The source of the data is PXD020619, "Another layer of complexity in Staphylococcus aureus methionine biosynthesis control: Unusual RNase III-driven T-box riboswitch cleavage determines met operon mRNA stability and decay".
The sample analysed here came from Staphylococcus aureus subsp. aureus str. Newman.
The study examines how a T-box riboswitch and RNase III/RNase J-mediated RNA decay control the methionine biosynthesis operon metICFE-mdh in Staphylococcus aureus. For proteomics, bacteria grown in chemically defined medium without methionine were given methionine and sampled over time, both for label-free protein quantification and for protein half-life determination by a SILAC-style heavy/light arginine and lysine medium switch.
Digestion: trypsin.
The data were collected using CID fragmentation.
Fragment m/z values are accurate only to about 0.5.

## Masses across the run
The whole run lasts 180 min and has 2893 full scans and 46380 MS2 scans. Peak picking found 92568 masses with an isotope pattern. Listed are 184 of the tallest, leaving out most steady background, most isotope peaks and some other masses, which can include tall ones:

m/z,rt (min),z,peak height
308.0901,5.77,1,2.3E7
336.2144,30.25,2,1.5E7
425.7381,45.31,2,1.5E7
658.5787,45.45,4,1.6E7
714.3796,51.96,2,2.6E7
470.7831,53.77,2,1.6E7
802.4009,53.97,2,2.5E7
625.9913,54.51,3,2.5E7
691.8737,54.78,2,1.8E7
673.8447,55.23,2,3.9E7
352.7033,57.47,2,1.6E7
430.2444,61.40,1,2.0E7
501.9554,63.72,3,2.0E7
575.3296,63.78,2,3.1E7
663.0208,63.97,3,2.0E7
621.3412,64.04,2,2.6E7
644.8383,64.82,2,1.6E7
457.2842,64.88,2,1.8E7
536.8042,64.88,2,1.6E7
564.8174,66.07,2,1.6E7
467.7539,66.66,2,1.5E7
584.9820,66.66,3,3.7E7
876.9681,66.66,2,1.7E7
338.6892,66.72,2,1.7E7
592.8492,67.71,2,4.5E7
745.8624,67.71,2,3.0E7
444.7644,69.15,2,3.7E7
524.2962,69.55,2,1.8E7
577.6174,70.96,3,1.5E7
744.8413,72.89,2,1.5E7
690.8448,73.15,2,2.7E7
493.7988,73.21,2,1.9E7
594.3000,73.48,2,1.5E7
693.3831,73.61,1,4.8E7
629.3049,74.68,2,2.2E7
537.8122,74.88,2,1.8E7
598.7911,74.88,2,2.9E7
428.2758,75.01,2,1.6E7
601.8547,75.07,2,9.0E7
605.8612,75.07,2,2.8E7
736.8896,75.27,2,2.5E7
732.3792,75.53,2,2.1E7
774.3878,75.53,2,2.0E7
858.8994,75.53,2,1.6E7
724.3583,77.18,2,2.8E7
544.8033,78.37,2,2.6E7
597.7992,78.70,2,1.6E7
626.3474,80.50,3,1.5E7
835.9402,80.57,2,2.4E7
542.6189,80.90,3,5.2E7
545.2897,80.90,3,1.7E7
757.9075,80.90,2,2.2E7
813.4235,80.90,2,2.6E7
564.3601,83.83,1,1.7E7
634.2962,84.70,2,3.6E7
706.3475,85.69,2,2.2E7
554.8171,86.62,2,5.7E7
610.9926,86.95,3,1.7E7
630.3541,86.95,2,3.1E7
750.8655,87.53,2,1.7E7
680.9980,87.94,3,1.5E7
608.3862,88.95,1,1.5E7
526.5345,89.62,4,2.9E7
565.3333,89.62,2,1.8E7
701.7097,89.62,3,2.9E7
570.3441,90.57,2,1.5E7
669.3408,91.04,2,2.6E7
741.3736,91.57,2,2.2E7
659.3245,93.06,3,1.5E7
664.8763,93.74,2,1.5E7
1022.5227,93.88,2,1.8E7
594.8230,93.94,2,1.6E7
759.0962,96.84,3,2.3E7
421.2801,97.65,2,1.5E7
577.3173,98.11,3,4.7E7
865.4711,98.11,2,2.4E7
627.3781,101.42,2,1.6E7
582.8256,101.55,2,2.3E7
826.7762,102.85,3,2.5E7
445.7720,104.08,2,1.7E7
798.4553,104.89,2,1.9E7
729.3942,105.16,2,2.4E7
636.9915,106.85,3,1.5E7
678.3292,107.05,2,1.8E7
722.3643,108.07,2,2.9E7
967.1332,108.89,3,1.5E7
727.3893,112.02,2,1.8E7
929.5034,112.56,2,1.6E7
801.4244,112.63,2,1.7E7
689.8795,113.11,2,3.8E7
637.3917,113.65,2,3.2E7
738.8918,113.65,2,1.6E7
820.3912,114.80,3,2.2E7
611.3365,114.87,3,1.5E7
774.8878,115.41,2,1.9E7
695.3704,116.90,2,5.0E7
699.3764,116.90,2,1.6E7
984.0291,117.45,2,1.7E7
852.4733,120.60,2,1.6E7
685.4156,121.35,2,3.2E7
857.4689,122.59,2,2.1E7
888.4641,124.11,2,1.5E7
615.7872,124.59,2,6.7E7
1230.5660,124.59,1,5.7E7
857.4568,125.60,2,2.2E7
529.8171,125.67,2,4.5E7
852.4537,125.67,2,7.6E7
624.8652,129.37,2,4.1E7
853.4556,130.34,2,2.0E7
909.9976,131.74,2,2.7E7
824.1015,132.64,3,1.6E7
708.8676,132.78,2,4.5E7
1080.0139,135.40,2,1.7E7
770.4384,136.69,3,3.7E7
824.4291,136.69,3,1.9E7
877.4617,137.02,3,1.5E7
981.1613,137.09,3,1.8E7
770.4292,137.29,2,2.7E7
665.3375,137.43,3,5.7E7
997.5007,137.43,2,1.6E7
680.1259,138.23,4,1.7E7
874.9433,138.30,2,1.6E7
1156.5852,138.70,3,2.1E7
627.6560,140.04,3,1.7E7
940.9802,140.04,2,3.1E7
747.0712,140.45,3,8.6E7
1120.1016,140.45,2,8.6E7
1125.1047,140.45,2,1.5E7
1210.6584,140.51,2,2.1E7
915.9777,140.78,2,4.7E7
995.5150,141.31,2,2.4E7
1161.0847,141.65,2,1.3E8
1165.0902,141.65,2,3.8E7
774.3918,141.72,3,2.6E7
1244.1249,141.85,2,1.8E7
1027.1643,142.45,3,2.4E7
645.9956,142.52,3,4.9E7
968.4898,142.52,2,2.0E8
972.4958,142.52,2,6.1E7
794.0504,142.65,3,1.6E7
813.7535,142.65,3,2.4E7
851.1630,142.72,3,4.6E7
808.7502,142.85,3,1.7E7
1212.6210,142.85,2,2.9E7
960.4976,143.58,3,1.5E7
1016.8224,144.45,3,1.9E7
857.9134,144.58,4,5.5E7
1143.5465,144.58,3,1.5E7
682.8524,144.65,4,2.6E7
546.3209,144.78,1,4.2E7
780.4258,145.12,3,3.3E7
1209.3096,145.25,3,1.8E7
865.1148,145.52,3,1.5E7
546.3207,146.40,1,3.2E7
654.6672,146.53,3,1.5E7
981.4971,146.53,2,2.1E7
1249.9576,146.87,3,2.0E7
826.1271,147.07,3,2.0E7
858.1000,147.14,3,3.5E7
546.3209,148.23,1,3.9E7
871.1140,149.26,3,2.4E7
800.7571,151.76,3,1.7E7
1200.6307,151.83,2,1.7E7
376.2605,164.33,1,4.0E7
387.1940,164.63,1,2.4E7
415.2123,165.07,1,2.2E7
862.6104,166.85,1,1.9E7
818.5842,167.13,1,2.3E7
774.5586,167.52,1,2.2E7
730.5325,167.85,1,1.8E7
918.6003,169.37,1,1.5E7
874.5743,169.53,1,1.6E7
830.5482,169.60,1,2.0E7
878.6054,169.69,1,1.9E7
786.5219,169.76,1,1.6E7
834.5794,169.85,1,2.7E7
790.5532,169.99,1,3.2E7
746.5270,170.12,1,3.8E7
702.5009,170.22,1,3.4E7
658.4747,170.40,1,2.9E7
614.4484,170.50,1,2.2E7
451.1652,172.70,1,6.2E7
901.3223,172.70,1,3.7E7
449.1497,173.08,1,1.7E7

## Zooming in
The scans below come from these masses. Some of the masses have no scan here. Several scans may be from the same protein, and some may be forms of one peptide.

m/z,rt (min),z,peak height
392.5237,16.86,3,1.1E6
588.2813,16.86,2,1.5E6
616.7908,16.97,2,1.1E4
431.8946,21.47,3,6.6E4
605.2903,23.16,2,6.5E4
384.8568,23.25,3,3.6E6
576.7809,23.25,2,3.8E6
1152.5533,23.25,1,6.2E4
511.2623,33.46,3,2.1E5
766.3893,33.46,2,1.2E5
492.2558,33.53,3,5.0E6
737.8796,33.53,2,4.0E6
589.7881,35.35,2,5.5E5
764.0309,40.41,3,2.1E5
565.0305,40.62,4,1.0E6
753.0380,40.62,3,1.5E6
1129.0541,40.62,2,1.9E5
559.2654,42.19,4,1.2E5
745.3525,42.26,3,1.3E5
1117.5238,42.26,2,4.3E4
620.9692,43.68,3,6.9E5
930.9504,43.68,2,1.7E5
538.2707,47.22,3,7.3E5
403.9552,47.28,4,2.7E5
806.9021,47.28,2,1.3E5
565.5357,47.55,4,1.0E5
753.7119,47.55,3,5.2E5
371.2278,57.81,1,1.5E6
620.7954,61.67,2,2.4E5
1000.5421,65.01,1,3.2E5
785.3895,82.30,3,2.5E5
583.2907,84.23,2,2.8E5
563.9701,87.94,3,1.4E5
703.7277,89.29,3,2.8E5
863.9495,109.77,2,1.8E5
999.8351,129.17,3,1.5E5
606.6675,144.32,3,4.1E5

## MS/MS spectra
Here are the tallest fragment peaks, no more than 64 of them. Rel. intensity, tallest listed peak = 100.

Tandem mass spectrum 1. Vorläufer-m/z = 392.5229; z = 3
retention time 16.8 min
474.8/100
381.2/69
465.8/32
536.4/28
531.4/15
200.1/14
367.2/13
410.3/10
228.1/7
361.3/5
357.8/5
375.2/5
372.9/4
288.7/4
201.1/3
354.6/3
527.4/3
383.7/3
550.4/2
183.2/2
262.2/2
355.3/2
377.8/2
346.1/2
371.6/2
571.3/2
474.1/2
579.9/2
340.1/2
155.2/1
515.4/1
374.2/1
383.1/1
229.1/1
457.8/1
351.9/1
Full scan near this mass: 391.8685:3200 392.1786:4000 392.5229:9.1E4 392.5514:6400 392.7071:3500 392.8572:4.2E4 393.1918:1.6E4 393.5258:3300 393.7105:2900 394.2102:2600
Peptide candidates:
- NLENEGKEDK | 99%
Protein: UPF0337 protein SAV0840 (SAV0840, Q99VG5)
Peak assignments: y2 at 262.2, y5^2 at 288.7, y7^2 at 410.3, y8^2 at 474.8, y9^2 at 531.4, b2 at 228.1, y8-18^2 at 465.8, a2 at 200.1

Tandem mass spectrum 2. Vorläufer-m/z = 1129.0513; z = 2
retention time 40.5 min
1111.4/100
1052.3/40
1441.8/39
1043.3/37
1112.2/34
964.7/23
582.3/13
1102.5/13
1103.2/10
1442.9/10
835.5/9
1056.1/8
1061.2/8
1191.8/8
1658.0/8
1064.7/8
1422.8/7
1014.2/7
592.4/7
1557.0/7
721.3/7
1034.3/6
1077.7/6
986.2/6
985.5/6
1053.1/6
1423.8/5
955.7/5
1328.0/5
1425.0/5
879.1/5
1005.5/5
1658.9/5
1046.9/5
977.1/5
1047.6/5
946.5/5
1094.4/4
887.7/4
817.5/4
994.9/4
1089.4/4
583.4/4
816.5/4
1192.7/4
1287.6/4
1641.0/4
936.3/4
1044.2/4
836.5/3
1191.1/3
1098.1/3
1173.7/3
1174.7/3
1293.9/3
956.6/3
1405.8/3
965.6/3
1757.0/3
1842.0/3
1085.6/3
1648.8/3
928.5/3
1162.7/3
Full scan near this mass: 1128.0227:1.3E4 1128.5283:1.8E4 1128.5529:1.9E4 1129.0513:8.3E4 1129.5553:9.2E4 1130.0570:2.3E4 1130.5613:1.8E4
Peptide candidates:
- ETVGNVTDNK(+8.01)NLENEGK(+8.01)EDK(+8.01) | 99%
Protein: UPF0337 protein SAV0840 (SAV0840, Q99VG5)
Peak assignments: y5 at 592.4, y7 at 835.5, y9 at 1077.7, y10 at 1191.8, y11 at 1328.0, y12 at 1441.8, y13 at 1557.0, y14 at 1658.0, y15 at 1757.0, y15^2 at 879.1, y16^2 at 936.3, y18^2 at 1014.2, y19^2 at 1064.7, b8 at 816.5, b12 at 1293.9, b13 at 1422.8, b19^2 at 1052.3, y7-18 at 817.5, y8-18 at 946.5, y10-18 at 1173.7, y14-17 at 1641.0, b6-18 at 582.3, b11-18 at 1162.7, b13-17 at 1405.8, b15-17 at 1648.8, b17-17 at 1842.0, b19-18^2 at 1043.3, y8 or y17^2 at 964.7, y7 isotope at 836.5, y10 isotope at 1192.7, y12 isotope at 1442.9, y14 isotope at 1658.9

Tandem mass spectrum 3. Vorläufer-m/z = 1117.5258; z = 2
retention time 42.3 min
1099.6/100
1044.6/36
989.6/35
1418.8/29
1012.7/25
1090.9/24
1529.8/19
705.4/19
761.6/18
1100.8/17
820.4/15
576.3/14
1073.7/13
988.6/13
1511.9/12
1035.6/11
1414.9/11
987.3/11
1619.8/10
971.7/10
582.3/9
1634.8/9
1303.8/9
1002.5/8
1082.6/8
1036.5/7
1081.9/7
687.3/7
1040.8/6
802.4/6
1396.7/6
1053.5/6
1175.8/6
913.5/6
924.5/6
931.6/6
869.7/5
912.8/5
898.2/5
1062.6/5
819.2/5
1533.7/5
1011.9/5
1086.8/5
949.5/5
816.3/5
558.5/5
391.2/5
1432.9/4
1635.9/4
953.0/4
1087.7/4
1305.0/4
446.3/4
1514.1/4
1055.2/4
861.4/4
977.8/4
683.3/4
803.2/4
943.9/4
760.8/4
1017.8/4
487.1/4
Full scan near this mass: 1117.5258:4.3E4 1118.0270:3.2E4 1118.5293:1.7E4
Relative to scan 2, this peptide measures about 23.05 Da lighter. The peaks in common include that scan's b8. Moved by the same mass, divided by the ion's charge: scan 2's y12 to 1418.8, y13 to 1533.7, y14 to 1634.8, y16^2 to 924.5, y18^2 to 1002.5.
Peptide candidates:
- ETVGNVTDNKNLEN(+0.98)EGKEDK | 99%
Protein: UPF0337 protein SAV0840 (SAV0840, Q99VG5)
Peak assignments: y3 at 391.2, y5 at 576.3, y6 at 705.4, y7 at 820.4, y8 at 949.5, y9 at 1062.6, y12 at 1418.8, y13 at 1533.7, y14 at 1634.8, y16^2 at 924.5, y17^2 at 953.0, y18^2 at 1002.5, b8 at 816.3, b13 at 1414.9, b14 at 1529.8, b18^2 at 987.3, y6-18 at 687.3, y7-18 at 802.4, b6-18 at 582.3, b7-18 at 683.3, b13-18 at 1396.7, b14-18 at 1511.9, b19-18^2 at 1035.6, b19^2 or y9-18 at 1044.6, y14 isotope at 1635.9

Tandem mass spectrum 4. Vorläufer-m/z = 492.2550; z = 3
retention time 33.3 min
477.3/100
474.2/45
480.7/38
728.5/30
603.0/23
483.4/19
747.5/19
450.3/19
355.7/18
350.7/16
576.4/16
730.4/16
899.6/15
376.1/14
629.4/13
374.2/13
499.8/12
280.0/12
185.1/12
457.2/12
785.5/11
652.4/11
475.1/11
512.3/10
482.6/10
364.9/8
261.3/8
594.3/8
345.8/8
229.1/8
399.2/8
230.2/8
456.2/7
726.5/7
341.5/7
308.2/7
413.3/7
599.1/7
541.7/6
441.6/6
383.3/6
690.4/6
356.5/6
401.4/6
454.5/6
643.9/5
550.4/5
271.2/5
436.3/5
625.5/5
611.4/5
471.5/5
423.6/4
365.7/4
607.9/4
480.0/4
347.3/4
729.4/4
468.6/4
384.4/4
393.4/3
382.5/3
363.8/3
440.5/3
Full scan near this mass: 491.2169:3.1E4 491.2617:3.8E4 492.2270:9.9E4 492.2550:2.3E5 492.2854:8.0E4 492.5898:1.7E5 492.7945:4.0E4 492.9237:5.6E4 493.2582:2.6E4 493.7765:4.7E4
Peptide candidates:
- GNVKETVGNVTDNK | 99%
Protein: UPF0337 protein SAV0840 (SAV0840, Q99VG5) (or a close relative)
Peak assignments: y2 at 261.3, y3 at 376.1, y4 at 477.3, y5 at 576.4, y6 at 690.4, y7 at 747.5, y7^2 at 374.2, y9^2 at 474.2, y11^2 at 603.0, y12^2 at 652.4, b3 at 271.2, b4 at 399.2, b6 at 629.4, b7 at 728.5, b7^2 at 364.9, b8 at 785.5, b8^2 at 393.4, b9 at 899.6, b9^2 at 450.3, b10^2 at 499.8, b11^2 at 550.4, b12^2 at 607.9, y7-17 at 730.4, b6-18 at 611.4, b7-18^2 at 355.7

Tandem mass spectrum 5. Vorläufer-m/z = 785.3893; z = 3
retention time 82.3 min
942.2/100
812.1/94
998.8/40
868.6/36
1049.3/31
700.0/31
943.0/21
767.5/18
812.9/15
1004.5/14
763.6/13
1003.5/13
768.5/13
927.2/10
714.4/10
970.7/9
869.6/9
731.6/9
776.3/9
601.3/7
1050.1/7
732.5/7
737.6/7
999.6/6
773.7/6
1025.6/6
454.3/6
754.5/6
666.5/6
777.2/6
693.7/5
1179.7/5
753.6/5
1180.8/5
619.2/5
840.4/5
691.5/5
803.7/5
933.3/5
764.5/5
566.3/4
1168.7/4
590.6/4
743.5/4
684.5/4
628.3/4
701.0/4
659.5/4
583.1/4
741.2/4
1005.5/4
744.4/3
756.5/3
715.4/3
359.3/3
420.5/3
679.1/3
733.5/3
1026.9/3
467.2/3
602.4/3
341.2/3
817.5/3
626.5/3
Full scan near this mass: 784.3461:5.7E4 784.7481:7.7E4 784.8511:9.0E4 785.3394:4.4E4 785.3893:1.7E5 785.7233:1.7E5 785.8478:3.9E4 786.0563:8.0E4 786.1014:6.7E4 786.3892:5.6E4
Peptide candidates:
- SGLTLFLPHAYEGQGPEHSSAR | 99%
Protein: 2-oxoglutarate dehydrogenase E1 component (odhA, A6QGW6)
Peak assignments: y8 at 840.4, y10 at 1025.6, y12^2 at 659.5, y14^2 at 763.6, y15^2 at 812.1, y16^2 at 868.6, y17^2 at 942.2, y18^2 at 998.8, y19^2 at 1049.3, y19^3 at 700.0, b4 at 359.3, b6 at 619.2, y20-18^3 at 731.6, b4-18 at 341.2, b5-18 at 454.3, b7-18 at 714.4, b7-18 isotope at 715.4

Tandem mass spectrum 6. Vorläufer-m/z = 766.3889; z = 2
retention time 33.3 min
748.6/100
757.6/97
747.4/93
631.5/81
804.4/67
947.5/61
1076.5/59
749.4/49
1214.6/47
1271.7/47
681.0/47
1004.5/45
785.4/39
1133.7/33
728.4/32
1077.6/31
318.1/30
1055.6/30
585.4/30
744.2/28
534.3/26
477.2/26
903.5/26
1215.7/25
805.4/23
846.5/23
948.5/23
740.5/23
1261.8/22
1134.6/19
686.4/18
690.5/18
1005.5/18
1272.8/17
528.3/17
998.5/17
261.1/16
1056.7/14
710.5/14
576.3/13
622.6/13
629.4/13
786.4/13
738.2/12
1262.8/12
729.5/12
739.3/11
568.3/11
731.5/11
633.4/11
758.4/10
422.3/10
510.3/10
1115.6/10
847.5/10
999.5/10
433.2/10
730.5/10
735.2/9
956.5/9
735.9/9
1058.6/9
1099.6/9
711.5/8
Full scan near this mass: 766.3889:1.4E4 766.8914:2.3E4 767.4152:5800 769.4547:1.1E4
Against scan 4, the neutral mass is about 57.02 Da heavier. The peaks in common include scan 4's b6, b7, b8 and y2. Shifted by that mass: that scan's y3 to 433.2, y4 to 534.3, y5 to 633.4, y6 to 747.4, y7 to 804.4.
Peptide candidates:
- GNVKETVGNVTD(+57.02)NK | 55%
- GNVKETVGNVTDNK(+57.02) | 15%
- anything else | 30%
Protein: UPF0337 protein SAV0840 (SAV0840, Q99VG5) (or a close relative), if the peptide is right
Peak assignments, assuming the first: y2 at 261.1, y3 at 433.2, y4 at 534.3, y5 at 633.4, y6 at 747.4, y7 at 804.4, y8 at 903.5, y9 at 1004.5, y10 at 1133.7, y11 at 1261.8, y11^2 at 631.5, y12^2 at 681.0, b5 at 528.3, b6 at 629.4, b7 at 728.4, b8 at 785.4, b10 at 998.5, b11 at 1099.6, b12 at 1271.7, b5-18 at 510.3, precursor-18^2 at 757.6, b7 isotope at 729.5, y7 isotope at 805.4, b10 isotope at 999.5, y9 isotope at 1005.5, y10 isotope at 1134.6, y11 isotope at 1262.8, b12 isotope at 1272.8

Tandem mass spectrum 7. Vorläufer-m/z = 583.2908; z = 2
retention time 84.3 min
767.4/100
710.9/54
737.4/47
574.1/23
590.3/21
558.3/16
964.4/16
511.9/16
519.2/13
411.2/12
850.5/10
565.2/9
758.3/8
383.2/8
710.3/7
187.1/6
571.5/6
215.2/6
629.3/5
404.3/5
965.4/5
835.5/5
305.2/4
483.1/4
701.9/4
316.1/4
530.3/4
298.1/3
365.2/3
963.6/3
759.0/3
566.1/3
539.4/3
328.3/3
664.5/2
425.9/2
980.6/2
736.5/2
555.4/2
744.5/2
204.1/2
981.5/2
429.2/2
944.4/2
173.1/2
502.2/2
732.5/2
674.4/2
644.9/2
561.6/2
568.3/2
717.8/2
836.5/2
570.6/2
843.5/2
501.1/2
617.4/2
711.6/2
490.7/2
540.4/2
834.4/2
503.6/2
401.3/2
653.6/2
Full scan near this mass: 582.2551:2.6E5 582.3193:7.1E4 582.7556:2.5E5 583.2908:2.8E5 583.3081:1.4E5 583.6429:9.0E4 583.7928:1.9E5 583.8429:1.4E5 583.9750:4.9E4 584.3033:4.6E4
Peptide candidates:
- EGEIFADVTGK | 99%
Protein: YlxR family protein (G0X02_06765, A0A6G4IU51)
Peak assignments: y2 at 204.1, y3 at 305.2, y4 at 404.3, y5 at 519.2, y6 at 590.3, y7 at 737.4, y8 at 850.5, b3 at 316.1, b4 at 429.2, y5-17 at 502.2, b3-18 at 298.1, b4-18 at 411.2, b5-18 at 558.3, b6-18 at 629.3, b9-18 at 944.4, precursor-18^2 at 574.1

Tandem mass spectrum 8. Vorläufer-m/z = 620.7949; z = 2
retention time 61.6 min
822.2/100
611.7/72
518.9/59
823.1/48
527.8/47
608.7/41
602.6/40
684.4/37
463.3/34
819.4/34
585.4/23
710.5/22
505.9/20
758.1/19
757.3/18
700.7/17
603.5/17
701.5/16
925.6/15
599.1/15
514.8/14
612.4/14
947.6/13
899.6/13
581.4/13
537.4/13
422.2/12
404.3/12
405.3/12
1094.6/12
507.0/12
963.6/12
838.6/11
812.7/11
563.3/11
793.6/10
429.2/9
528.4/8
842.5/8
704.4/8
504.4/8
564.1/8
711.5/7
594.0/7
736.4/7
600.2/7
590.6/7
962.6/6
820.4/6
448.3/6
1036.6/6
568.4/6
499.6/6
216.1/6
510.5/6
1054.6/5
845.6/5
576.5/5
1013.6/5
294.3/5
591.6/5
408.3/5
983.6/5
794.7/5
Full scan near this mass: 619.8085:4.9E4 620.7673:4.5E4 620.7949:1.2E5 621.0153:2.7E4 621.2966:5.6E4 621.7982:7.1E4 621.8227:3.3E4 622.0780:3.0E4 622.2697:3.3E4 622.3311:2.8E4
Peptide candidates: no reliable match

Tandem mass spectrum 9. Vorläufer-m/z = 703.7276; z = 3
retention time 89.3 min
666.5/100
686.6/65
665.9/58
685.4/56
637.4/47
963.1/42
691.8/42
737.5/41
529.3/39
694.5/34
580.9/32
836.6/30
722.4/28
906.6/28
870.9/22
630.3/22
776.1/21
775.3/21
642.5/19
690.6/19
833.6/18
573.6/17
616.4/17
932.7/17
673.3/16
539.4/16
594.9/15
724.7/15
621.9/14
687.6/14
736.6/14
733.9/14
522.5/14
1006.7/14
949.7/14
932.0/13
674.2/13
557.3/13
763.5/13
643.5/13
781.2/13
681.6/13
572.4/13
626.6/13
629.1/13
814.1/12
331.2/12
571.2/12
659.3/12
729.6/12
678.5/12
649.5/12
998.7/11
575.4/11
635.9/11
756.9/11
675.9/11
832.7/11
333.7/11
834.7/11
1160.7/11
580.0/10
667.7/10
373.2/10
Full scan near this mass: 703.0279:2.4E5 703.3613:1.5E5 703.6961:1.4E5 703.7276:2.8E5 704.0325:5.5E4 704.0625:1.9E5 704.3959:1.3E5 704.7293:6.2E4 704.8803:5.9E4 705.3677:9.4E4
Peptide candidates:
- IALANNPSHLEIVAPVVEGR(+10.01) | 99%
Protein: 2-oxoglutarate dehydrogenase E1 component (odhA, A6QGW6)
Peak assignments: y6 at 666.5, y7 at 737.5, y8 at 836.6, y9 at 949.7, y14^2 at 756.9, y15^2 at 814.1, y17^2 at 906.6, y19^2 at 998.7, b7 at 694.5, b11 at 1160.7, b11^2 at 580.9, b12^2 at 637.4, b14^2 at 722.4, y9-17 at 932.7, b8-18 at 763.5, y18^2 or b19^2 at 963.1, y6 isotope at 667.7

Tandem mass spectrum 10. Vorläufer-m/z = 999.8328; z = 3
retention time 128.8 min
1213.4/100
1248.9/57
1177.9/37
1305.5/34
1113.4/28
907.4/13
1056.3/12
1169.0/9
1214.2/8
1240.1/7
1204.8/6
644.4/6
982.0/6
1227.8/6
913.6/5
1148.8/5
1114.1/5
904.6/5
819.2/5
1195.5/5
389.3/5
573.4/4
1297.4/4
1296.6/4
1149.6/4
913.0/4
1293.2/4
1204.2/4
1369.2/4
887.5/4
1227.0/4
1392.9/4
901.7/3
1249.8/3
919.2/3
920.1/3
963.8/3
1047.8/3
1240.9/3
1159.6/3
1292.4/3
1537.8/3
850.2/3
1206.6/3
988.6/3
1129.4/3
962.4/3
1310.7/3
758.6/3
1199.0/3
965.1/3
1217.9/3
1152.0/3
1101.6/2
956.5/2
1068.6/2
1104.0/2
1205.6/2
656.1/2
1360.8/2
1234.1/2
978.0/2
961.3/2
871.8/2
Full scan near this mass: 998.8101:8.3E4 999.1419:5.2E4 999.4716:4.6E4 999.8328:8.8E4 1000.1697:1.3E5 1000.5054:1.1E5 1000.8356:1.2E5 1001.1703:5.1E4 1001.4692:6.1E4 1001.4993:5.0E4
Peptide candidates:
- FLQLAAENNC(+57.02)TVVNLSSSSNYFHLLR | 90%
Protein: 2-oxoglutarate dehydrogenase E1 component (odhA, A6QGW6)
Peak assignments: y11 at 1310.7, y13 at 1537.8, y14^2 at 819.2, y16^2 at 919.2, y18^2 at 1056.3, y19^2 at 1113.4, y20^2 at 1177.9, y21^2 at 1213.4, y22^2 at 1248.9, y23^2 at 1305.5, y24^2 at 1369.2, b3 at 389.3, b5 at 573.4, b6 at 644.4, b8 at 887.5, y10-17 at 1206.6, y24-18^3 at 907.4, y20-18^2 or y20-17^2 at 1169.0

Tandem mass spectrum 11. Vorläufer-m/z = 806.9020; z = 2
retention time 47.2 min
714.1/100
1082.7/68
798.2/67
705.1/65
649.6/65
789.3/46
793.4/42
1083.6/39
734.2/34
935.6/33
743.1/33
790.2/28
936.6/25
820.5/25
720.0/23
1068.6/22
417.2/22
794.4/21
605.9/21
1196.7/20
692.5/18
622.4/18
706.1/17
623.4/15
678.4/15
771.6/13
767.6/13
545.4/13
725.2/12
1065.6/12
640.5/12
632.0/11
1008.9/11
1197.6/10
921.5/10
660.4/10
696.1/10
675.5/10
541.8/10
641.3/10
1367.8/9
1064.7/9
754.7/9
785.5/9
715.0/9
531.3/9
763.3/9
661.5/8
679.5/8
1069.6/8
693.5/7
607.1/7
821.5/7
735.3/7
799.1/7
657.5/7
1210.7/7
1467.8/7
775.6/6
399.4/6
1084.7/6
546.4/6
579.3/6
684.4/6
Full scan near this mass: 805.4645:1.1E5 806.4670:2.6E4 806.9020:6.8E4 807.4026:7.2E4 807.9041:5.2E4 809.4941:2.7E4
Peptide candidates:
- ADESKFDQFKGNVK | 99%
Protein: a variant or close relative of UPF0337 protein SAV0840 (SAV0840, Q99VG5)
Peak assignments: y4 at 417.2, y5 at 545.4, y6 at 692.5, y7 at 820.5, y8 at 935.6, y9 at 1082.7, y10 at 1210.7, y10^2 at 605.9, y11^2 at 649.6, y12^2 at 714.1, y13^2 at 771.6, b5 at 531.3, b6 at 678.4, b7 at 793.4, b8 at 921.5, b9 at 1068.6, b10 at 1196.7, b12 at 1367.8, b12^2 at 684.4, b13^2 at 734.2, y4-18 at 399.4, y6-17 at 675.5, y9-17 at 1065.6, y11-18^2 at 640.5, y12-18^2 at 705.1, b6-18 at 660.4, precursor-18^2 at 798.2, y5 isotope at 546.4, b6 isotope at 679.5, y6 isotope at 693.5, b7 isotope at 794.4, y7 isotope at 821.5, b9 isotope at 1069.6, y9 isotope at 1083.6, b10 isotope at 1197.6

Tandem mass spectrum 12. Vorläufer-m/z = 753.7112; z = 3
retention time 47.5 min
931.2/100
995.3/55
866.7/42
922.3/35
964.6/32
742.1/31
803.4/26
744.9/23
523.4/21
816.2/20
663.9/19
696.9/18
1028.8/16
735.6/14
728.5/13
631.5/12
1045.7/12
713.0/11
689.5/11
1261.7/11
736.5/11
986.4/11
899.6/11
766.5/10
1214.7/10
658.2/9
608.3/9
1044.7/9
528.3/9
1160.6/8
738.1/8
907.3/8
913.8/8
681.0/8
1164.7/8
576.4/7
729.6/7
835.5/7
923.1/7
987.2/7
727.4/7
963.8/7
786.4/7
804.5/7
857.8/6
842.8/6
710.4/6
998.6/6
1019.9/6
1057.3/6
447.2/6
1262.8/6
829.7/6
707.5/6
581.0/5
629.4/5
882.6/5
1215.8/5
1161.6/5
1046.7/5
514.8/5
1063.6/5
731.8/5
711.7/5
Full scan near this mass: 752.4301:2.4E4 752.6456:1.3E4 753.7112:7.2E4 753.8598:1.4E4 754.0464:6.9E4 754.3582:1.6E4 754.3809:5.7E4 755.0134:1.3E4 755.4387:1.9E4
Relative to scan 4, this peptide measures about 784.37 Da heavier. Recurring here: scan 4's b6, b7, b9 and b12^2. Moved by the same mass, divided by the ion's charge: scan 4's y2 to 1045.7 (y9 here), y3 to 1160.6 (y10 here), y4 to 1261.7 (y11 here), y7^2 to 766.5 (y14^2 here), y9^2 to 866.7 (y16^2 here).
Peptide candidates:
- GNVKETVGNVTDNKNLENEGK | 99%
Protein: UPF0337 protein SAV0840 (SAV0840, Q99VG5)
Peak assignments: y4 at 447.2, y5 at 576.4, y6 at 689.5, y7 at 803.4, y9 at 1045.7, y9^2 at 523.4, y10 at 1160.6, y10^2 at 581.0, y11 at 1261.7, y11^2 at 631.5, y12^2 at 681.0, y13^2 at 738.1, y14^2 at 766.5, y15^2 at 816.2, y16^2 at 866.7, y17^2 at 931.2, y18^2 at 995.3, y18^3 at 663.9, y19^2 at 1044.7, y19^3 at 696.9, b5 at 528.3, b6 at 629.4, b7 at 728.5, b9 at 899.6, b10 at 998.6, b12 at 1214.7, b12^2 at 608.3, b17^2 at 907.3, b19^2 at 1028.8, b20^2 at 1057.3, y17-18^2 at 922.3, b7-18 at 710.4, b9-17 at 882.6, b7 isotope at 729.6, y7 isotope at 804.5, y9 isotope at 1046.7, y10 isotope at 1161.6, b12 isotope at 1215.8, y11 isotope at 1262.8

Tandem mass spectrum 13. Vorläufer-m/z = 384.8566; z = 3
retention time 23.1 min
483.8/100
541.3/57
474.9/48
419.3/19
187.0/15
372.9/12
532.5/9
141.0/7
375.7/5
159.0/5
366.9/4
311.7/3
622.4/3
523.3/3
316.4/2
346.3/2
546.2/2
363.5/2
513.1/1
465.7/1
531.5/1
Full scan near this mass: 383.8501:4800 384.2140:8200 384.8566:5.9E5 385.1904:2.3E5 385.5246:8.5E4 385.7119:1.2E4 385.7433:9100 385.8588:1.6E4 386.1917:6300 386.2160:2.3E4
Peptide candidates:
- ADESKFEQAK | 99%
Protein: UPF0337 protein SAV0840 (SAV0840, Q99VG5)
Peak assignments: y3 at 346.3, y5 at 622.4, y5^2 at 311.7, y6^2 at 375.7, y7^2 at 419.3, y8^2 at 483.8, y9^2 at 541.3, b2 at 187.0, b3 at 316.4, y6-18^2 at 366.9, y8-18^2 at 474.9, y9-18^2 at 532.5

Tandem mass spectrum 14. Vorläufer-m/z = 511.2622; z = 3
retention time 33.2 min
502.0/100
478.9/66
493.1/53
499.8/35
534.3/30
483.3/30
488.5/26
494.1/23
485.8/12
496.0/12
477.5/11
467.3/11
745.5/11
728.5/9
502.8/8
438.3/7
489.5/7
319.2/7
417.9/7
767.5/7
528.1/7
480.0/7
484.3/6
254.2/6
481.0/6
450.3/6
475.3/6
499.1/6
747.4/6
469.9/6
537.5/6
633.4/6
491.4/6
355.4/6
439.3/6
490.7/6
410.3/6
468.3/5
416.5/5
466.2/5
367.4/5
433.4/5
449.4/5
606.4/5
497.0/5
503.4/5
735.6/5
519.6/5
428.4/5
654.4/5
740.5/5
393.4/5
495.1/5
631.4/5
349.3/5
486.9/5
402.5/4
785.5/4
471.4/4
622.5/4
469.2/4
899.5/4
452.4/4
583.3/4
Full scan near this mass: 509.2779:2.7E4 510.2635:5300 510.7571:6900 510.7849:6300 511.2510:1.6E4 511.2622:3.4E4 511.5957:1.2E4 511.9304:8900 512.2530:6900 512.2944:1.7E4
Relative to scan 4, the neutral mass is about 57.02 Da heavier. The peaks in common include that scan's b7, b8, b9 and b10^2. Shifted by that mass: that scan's y3 to 433.4, y4 to 534.3, y5 to 633.4, y6 to 747.4.
Peptide candidates:
- GNVKETVGNVTD(+57.02)NK | 60%
- GNVKETVGNVTDNK(+57.02) | 10%
- anything else | 30%
Protein: UPF0337 protein SAV0840 (SAV0840, Q99VG5) (or a close relative), if the peptide is right
Peak assignments, assuming the first: y3 at 433.4, y4 at 534.3, y5 at 633.4, y6 at 747.4, b7 at 728.5, b8 at 785.5, b9 at 899.5, b10^2 at 499.8

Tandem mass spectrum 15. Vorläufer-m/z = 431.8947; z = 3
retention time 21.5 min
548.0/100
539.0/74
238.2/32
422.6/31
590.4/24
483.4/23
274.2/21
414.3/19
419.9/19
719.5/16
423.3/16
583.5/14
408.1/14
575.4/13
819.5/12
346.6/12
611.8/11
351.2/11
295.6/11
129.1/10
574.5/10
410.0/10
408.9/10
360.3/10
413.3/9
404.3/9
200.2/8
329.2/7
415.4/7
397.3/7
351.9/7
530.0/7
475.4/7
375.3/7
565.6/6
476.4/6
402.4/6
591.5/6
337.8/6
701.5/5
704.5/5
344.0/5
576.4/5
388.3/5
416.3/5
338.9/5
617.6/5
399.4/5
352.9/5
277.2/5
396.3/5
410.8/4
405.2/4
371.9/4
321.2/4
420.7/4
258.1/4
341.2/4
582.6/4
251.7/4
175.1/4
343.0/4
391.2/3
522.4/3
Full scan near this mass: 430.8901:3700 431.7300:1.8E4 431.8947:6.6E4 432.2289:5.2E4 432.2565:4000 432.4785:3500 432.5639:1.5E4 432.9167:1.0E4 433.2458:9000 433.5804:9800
Peptide candidates:
- AKEFVEN(+0.98)AKEK | 99%
Protein: UPF0337 protein SAV0840 (SAV0840, Q99VG5)
Peak assignments: y3 at 404.3, y4 at 475.4, y4^2 at 238.2, y5 at 590.4, y5^2 at 295.6, y6 at 719.5, y6^2 at 360.3, y7^2 at 410.0, y8^2 at 483.4, y9^2 at 548.0, y10^2 at 611.8, b2 at 200.2, b3 at 329.2, b5 at 575.4, b6 at 704.5, b7 at 819.5, b10^2 at 574.5, y1-18 at 129.1, y9-18^2 at 539.0, b5 isotope at 576.4, y5 isotope at 591.5

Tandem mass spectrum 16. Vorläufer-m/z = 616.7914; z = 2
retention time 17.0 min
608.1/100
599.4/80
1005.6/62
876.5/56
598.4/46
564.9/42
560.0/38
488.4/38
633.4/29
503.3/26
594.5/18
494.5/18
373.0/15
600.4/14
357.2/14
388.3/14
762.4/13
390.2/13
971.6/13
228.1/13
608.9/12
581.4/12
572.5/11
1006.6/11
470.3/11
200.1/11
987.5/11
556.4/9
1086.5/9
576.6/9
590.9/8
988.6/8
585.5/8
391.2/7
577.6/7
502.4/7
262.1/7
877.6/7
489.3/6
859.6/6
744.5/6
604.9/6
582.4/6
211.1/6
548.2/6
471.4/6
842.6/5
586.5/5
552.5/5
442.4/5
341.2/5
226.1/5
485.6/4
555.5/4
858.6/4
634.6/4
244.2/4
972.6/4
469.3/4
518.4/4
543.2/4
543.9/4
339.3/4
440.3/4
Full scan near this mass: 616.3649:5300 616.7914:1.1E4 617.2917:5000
Against scan 1, the neutral mass is about 57.02 Da heavier. Shared peaks include scan 1's b2 and y2. Moved by the same mass, divided by the ion's charge: that scan's y8^2 to 503.3, y9^2 to 560.0.
Peptide candidates:
- NLENEGK(+57.02)EDK | 90%
Protein: UPF0337 protein SAV0840 (SAV0840, Q99VG5)
Peak assignments: y2 at 262.1, y4 at 576.6, y5 at 633.4, y6 at 762.4, y7 at 876.5, y8 at 1005.6, y8^2 at 503.3, y9^2 at 560.0, b2 at 228.1, b3 at 357.2, b4 at 471.4, b7 at 842.6, b8 at 971.6, b9 at 1086.5, y2-18 at 244.2, y6-18 at 744.5, y6-18^2 at 373.0, y7-18 at 858.6, y7-17 at 859.6, y8-18 at 987.5, y8-18^2 at 494.5, b2-17 at 211.1, b3-18 at 339.3, a2 at 200.1, precursor-18^2 at 608.1, y5 isotope at 634.6, y7 isotope at 877.6, b8 isotope at 972.6, y8-18 isotope at 988.6, y8 isotope at 1006.6

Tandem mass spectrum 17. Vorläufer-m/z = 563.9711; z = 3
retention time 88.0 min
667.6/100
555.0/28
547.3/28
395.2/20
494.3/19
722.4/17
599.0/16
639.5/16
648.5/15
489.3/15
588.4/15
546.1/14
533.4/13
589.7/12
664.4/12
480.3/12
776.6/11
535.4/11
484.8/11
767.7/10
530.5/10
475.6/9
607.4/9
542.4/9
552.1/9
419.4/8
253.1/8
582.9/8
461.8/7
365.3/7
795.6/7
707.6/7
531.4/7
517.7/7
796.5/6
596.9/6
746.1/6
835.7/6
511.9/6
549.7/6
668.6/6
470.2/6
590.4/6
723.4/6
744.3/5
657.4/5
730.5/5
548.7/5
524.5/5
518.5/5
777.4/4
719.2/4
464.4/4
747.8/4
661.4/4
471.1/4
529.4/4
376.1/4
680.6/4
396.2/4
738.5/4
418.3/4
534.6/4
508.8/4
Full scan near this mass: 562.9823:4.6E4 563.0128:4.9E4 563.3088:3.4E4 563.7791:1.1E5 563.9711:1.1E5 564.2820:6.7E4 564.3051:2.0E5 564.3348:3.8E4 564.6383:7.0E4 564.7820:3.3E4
Peptide candidates:
- EFHKDVVIDLVGYR | 99%
Protein: 2-oxoglutarate dehydrogenase E1 component (odhA, A6QGW6)
Peak assignments: y3 at 395.2, y4 at 494.3, y5 at 607.4, y6 at 722.4, y7^2 at 418.3, y12^2 at 707.6, b5 at 657.4, b8^2 at 484.8, b10^2 at 599.0, b11^2 at 648.5, b7-18^2 at 419.4, b9-18^2 at 533.4, b9^2 or b4 at 542.4, y6 isotope at 723.4

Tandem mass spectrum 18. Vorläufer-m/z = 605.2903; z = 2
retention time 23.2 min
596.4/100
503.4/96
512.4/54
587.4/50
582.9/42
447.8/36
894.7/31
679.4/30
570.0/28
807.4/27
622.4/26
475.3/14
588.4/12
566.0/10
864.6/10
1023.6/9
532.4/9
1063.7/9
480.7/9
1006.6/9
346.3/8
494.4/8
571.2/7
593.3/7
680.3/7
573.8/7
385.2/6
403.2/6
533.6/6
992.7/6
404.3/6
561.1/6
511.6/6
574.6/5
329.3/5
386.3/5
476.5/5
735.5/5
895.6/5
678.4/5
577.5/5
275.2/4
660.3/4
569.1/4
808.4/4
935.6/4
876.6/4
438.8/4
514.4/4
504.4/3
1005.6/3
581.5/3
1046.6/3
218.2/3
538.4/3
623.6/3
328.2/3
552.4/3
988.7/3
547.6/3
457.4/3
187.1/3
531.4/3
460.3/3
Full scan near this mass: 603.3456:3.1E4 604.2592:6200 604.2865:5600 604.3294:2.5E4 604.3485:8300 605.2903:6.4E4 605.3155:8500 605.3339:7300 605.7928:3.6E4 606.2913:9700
Against scan 13, the neutral mass is about 57.02 Da heavier. Recurring here: scan 13's b2, y3 and y5. Moved by the same mass, divided by the ion's charge: that scan's y7^2 to 447.8, y8^2 to 512.4, y9^2 to 570.0.
Peptide candidates:
- ADESK(+57.02)FEQAK | 60%
- ADESKFE(+57.02)QAK | 10%
- anything else | 30%
Protein: UPF0337 protein SAV0840 (SAV0840, Q99VG5), if the peptide is right
Peak assignments, assuming the first: y2 at 218.2, y3 at 346.3, y4 at 475.3, y5 at 622.4, y6 at 807.4, y7 at 894.7, y7^2 at 447.8, y8 at 1023.6, y8^2 at 512.4, y9^2 at 570.0, b2 at 187.1, b4 at 403.2, b6 at 735.5, b7 at 864.6, b8 at 992.7, b9 at 1063.7, b9^2 at 532.4, y3-18 at 328.2, y3-17 at 329.3, y4-18 at 457.4, y7-18 at 876.6, y8-18 at 1005.6, y8-17 at 1006.6, y8-18^2 at 503.4, b4-18 at 385.2, b9-17 at 1046.6, precursor-18^2 at 596.4, y4 isotope at 476.5, y5 isotope at 623.6, y6 isotope at 808.4, y7 isotope at 895.6

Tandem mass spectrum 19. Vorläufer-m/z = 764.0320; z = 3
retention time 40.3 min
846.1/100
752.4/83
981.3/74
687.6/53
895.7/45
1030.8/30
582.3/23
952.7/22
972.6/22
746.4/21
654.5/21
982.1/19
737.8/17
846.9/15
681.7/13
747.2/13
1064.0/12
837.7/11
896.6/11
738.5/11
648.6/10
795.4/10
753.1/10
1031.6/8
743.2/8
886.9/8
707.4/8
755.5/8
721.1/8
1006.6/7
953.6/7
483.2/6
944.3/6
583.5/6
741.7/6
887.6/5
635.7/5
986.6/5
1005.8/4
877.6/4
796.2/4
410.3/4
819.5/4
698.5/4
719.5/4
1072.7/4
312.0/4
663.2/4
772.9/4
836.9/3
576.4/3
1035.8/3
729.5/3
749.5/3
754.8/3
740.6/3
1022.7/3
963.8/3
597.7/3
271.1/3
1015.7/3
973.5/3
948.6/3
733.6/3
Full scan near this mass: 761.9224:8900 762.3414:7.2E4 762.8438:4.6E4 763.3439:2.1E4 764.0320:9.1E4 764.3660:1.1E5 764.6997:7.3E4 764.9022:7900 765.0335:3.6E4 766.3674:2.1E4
Peptide candidates:
- ETVGNVTDNK(+57.02)NLENEGKEDK | 45%
- ETVGNVTDNKNLE(+57.02)NEGKEDK | 20%
- anything else | 35%
Protein: UPF0337 protein SAV0840 (SAV0840, Q99VG5), if the peptide is right
Peak assignments, assuming the first: y5 at 576.4, y7 at 819.5, y8 at 948.6, y12^2 at 737.8, y13^2 at 795.4, y14^2 at 846.1, y15^2 at 895.7, y16^2 at 952.7, y17^2 at 981.3, y17^3 at 654.5, y18^2 at 1030.8, y18^3 at 687.6, b5-18 at 483.2, b6-18 at 582.3, b19-17^2 or b19-18^2 at 1064.0, b6-18 isotope at 583.5

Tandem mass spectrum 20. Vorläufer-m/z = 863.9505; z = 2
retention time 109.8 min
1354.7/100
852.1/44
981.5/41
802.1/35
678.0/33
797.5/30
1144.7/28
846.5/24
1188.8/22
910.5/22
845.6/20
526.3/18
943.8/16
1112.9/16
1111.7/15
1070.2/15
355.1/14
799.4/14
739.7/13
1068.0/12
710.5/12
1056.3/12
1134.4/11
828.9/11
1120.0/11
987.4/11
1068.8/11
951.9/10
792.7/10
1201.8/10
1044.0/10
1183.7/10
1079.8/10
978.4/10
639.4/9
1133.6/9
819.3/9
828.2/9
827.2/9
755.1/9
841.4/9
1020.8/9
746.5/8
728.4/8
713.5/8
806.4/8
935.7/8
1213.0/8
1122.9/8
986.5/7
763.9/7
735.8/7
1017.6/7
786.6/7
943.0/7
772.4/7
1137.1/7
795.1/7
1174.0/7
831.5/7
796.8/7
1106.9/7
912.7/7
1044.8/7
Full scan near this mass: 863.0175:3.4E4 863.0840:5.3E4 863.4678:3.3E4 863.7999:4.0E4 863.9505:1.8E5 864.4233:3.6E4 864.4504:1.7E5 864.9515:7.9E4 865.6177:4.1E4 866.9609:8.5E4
Peptide candidates:
- AETAPLYALSAISYEK | 99%
Protein: Ribosomal RNA small subunit methyltransferase E (NWMN_1480, A0A0H3K8T5)
Peak assignments: y4 at 526.3, y5 at 639.4, y6 at 710.5, y7 at 797.5, y8 at 910.5, y9 at 981.5, y10 at 1144.7, y12 at 1354.7, y12^2 at 678.0, y13^2 at 713.5, y14^2 at 763.9, b7 at 746.5, b10 at 1017.6, b4-18 at 355.1, b7-18 at 728.4, b8-18 at 799.4, b12-18 at 1183.7

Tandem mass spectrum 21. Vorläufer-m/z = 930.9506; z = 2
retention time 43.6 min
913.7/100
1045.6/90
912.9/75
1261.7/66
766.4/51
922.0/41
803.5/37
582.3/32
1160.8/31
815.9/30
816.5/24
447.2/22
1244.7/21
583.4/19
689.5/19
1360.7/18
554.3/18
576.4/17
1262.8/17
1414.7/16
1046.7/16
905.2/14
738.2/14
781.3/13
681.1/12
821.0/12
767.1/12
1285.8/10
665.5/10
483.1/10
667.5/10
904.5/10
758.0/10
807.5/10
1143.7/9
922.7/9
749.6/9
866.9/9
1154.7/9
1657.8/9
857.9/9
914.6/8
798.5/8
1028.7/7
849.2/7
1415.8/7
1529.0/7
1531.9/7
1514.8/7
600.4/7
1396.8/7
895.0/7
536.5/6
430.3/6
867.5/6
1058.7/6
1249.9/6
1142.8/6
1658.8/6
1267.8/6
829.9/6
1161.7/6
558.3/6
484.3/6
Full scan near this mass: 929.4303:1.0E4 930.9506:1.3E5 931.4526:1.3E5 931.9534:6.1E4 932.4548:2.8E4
Relative to scan 12, the neutral mass is about 398.23 Da lighter. Recurring here: that scan's y9, y10, y11, y12^2, y13^2, y14^2, y15^2 and y16^2. Moved by the same mass: scan 12's b10 to 600.4 (b6 here), b12 to 816.5 (b8 here).
Peptide candidates:
- ETVGNVTDNKNLENEGK | 99%
Protein: UPF0337 protein SAV0840 (SAV0840, Q99VG5)
Peak assignments: y4 at 447.2, y5 at 576.4, y6 at 689.5, y7 at 803.5, y9 at 1045.6, y10 at 1160.8, y11 at 1261.7, y12 at 1360.7, y12^2 at 681.1, y13^2 at 738.2, y14 at 1531.9, y14^2 at 766.4, y15^2 at 815.9, y16^2 at 866.9, b6 at 600.4, b8 at 816.5, b10 at 1058.7, b12 at 1285.8, b13 at 1414.7, b14 at 1529.0, b15 at 1657.8, y4-17 at 430.3, y5-18 at 558.3, y9-17 at 1028.7, y10-17 at 1143.7, y11-17 at 1244.7, y14-17 at 1514.8, b6-18 at 582.3, b8-18 at 798.5, b11-18 at 1154.7, b12-18 at 1267.8, b13-18 at 1396.8, precursor-18^2 at 922.0, y9 isotope at 1046.7, y10 isotope at 1161.7, y11 isotope at 1262.8, b13 isotope at 1415.8, b15 isotope at 1658.8

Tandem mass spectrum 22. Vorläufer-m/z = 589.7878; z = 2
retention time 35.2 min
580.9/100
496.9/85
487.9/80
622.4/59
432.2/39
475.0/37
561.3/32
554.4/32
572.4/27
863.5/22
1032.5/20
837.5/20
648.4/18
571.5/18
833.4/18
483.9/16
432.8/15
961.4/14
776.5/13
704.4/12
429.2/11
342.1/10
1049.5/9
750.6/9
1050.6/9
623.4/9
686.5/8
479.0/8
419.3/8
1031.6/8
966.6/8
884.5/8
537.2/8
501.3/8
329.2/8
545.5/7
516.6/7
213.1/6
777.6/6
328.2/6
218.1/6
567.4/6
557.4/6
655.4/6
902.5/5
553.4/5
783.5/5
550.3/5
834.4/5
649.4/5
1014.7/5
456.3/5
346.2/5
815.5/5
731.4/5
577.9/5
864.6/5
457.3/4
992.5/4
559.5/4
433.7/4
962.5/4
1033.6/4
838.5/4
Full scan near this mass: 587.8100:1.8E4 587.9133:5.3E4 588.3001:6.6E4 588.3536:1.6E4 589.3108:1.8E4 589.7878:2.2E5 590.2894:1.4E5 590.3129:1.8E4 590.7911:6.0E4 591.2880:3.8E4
Against scan 13, this peptide measures about 26.01 Da heavier. The peaks in common include scan 13's y3, y5, y7^2 and y8^2. Moved by the same mass: that scan's b2 to 213.1, b3 to 342.1.
Peptide candidates:
- (+26.02)-ADESKFEQAK | 50%
- anything else | 50%
Protein: UPF0337 protein SAV0840 (SAV0840, Q99VG5), if the peptide is right
Peak assignments: y2 at 218.1, y3 at 346.2, y5 at 622.4, y6 at 750.6, y7 at 837.5, y7^2 at 419.3, y8 at 966.6, y8^2 at 483.9, b2 at 213.1, b3 at 342.1, b4 at 429.2, b5 at 557.4, b6 at 704.4, b7 at 833.4, b8 at 961.4, b9 at 1032.5, y3-18 at 328.2, y3-17 at 329.2, y8-18^2 at 475.0, b7-18 at 815.5, precursor-18^2 at 580.9, y5 isotope at 623.4, b7 isotope at 834.4, y7 isotope at 838.5, b8 isotope at 962.5, b9 isotope at 1033.6

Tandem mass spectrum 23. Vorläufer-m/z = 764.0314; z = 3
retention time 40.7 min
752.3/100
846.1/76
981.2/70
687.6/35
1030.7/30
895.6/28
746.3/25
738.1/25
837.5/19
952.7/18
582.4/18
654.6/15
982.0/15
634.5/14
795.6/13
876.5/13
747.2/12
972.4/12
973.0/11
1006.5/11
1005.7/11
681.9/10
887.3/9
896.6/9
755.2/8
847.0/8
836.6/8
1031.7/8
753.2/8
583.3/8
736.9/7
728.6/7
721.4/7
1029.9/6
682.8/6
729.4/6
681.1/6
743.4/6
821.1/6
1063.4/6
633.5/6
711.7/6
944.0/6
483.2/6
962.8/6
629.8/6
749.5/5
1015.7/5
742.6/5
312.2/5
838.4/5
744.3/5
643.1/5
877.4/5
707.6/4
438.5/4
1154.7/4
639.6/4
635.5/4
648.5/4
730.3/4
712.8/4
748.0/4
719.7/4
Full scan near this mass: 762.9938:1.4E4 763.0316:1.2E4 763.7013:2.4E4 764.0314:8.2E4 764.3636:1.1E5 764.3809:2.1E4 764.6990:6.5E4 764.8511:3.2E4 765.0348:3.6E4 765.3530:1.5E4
Peptide candidates:
- ETVGNVTDNKNLENEGK(+57.02)EDK | 30%
- ETVGNVTDNKNLENEGKE(+57.02)DK | 20%
- ETVGNVTDNKNLENEGKED(+57.02)K | 15%
- ETVGNVTDNKNLENE(+57.02)GKEDK | 5%
- anything else | 30%
Protein: UPF0337 protein SAV0840 (SAV0840, Q99VG5), if the peptide is right
Peak assignments, assuming the first: y7 at 876.5, y8 at 1005.7, y11^2 at 681.1, y12^2 at 738.1, y13^2 at 795.6, y14^2 at 846.1, y15^2 at 895.6, y16^2 at 952.7, y17^2 at 981.2, y17^3 at 654.6, y18^2 at 1030.7, y18^3 at 687.6, b3-18 at 312.2, b5-18 at 483.2, b6-18 at 582.4, b12-18^2 or b17^3 at 634.5, y7 isotope at 877.4

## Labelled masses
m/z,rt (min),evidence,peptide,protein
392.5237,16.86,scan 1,NLENEGKEDK,SAV0840
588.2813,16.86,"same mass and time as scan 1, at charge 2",NLENEGKEDK,SAV0840
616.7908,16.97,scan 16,NLENEGK(+57.02)EDK,SAV0840
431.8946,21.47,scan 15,AKEFVEN(+0.98)AKEK,SAV0840
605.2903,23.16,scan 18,ADESK(+57.02)FEQAK (uncertain),"SAV0840, if the peptide is right"
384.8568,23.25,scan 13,ADESKFEQAK,SAV0840
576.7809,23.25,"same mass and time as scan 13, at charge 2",ADESKFEQAK,SAV0840
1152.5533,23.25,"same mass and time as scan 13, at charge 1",ADESKFEQAK,SAV0840
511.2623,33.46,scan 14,GNVKETVGNVTD(+57.02)NK (uncertain),"SAV0840 (or a close relative), if the peptide is right"
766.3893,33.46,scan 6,GNVKETVGNVTD(+57.02)NK (uncertain),"SAV0840 (or a close relative), if the peptide is right"
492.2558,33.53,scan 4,GNVKETVGNVTDNK,SAV0840 (or a close relative)
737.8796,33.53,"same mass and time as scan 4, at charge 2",GNVKETVGNVTDNK,SAV0840 (or a close relative)
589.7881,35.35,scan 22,(+26.02)-ADESKFEQAK (uncertain),"SAV0840, if the peptide is right"
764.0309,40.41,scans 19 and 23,ETVGNVTDNK(+57.02)NLENEGKEDK (only a guess),"SAV0840, if the peptide is right"
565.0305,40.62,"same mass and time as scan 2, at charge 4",ETVGNVTDNK(+8.01)NLENEGK(+8.01)EDK(+8.01),SAV0840
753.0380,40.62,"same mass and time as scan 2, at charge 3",ETVGNVTDNK(+8.01)NLENEGK(+8.01)EDK(+8.01),SAV0840
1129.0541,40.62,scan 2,ETVGNVTDNK(+8.01)NLENEGK(+8.01)EDK(+8.01),SAV0840
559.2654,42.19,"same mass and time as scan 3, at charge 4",ETVGNVTDNKNLEN(+0.98)EGKEDK,SAV0840
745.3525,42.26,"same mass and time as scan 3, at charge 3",ETVGNVTDNKNLEN(+0.98)EGKEDK,SAV0840
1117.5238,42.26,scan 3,ETVGNVTDNKNLEN(+0.98)EGKEDK,SAV0840
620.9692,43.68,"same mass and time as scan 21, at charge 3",ETVGNVTDNKNLENEGK,SAV0840
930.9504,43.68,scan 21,ETVGNVTDNKNLENEGK,SAV0840
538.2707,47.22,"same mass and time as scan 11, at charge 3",ADESKFDQFKGNVK,a variant or close relative of SAV0840
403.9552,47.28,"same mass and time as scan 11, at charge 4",ADESKFDQFKGNVK,a variant or close relative of SAV0840
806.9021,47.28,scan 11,ADESKFDQFKGNVK,a variant or close relative of SAV0840
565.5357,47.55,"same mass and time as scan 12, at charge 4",GNVKETVGNVTDNKNLENEGK,SAV0840
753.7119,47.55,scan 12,GNVKETVGNVTDNKNLENEGK,SAV0840
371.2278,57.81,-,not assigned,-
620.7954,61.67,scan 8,not assigned,-
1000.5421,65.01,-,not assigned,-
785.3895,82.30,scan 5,SGLTLFLPHAYEGQGPEHSSAR,odhA
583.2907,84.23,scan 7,EGEIFADVTGK,YlxR family protein (A0A6G4IU51)
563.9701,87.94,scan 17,EFHKDVVIDLVGYR,odhA
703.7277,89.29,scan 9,IALANNPSHLEIVAPVVEGR(+10.01),odhA
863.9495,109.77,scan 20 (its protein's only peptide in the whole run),AETAPLYALSAISYEK,Ribosomal RNA small subunit methyltransferase E (A0A0H3K8T5) (rests on one peptide)
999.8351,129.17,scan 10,FLQLAAENNC(+57.02)TVVNLSSSSNYFHLLR,odhA
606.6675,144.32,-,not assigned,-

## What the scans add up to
- Scans 1, 2, 3, 4, 11, 12, 13, 15, 16 and 21: 8 peptides of UPF0337 protein SAV0840 (SAV0840, Q99VG5) or of its close relatives. Scans 6, 14, 18, 19, 22 and 23 may belong here too.
- Scans 5, 9, 10 and 17: 4 peptides of 2-oxoglutarate dehydrogenase E1 component (odhA, A6QGW6). These scans cover residues 308-327, 441-454, 710-731 and 735-760 of its 932 residues.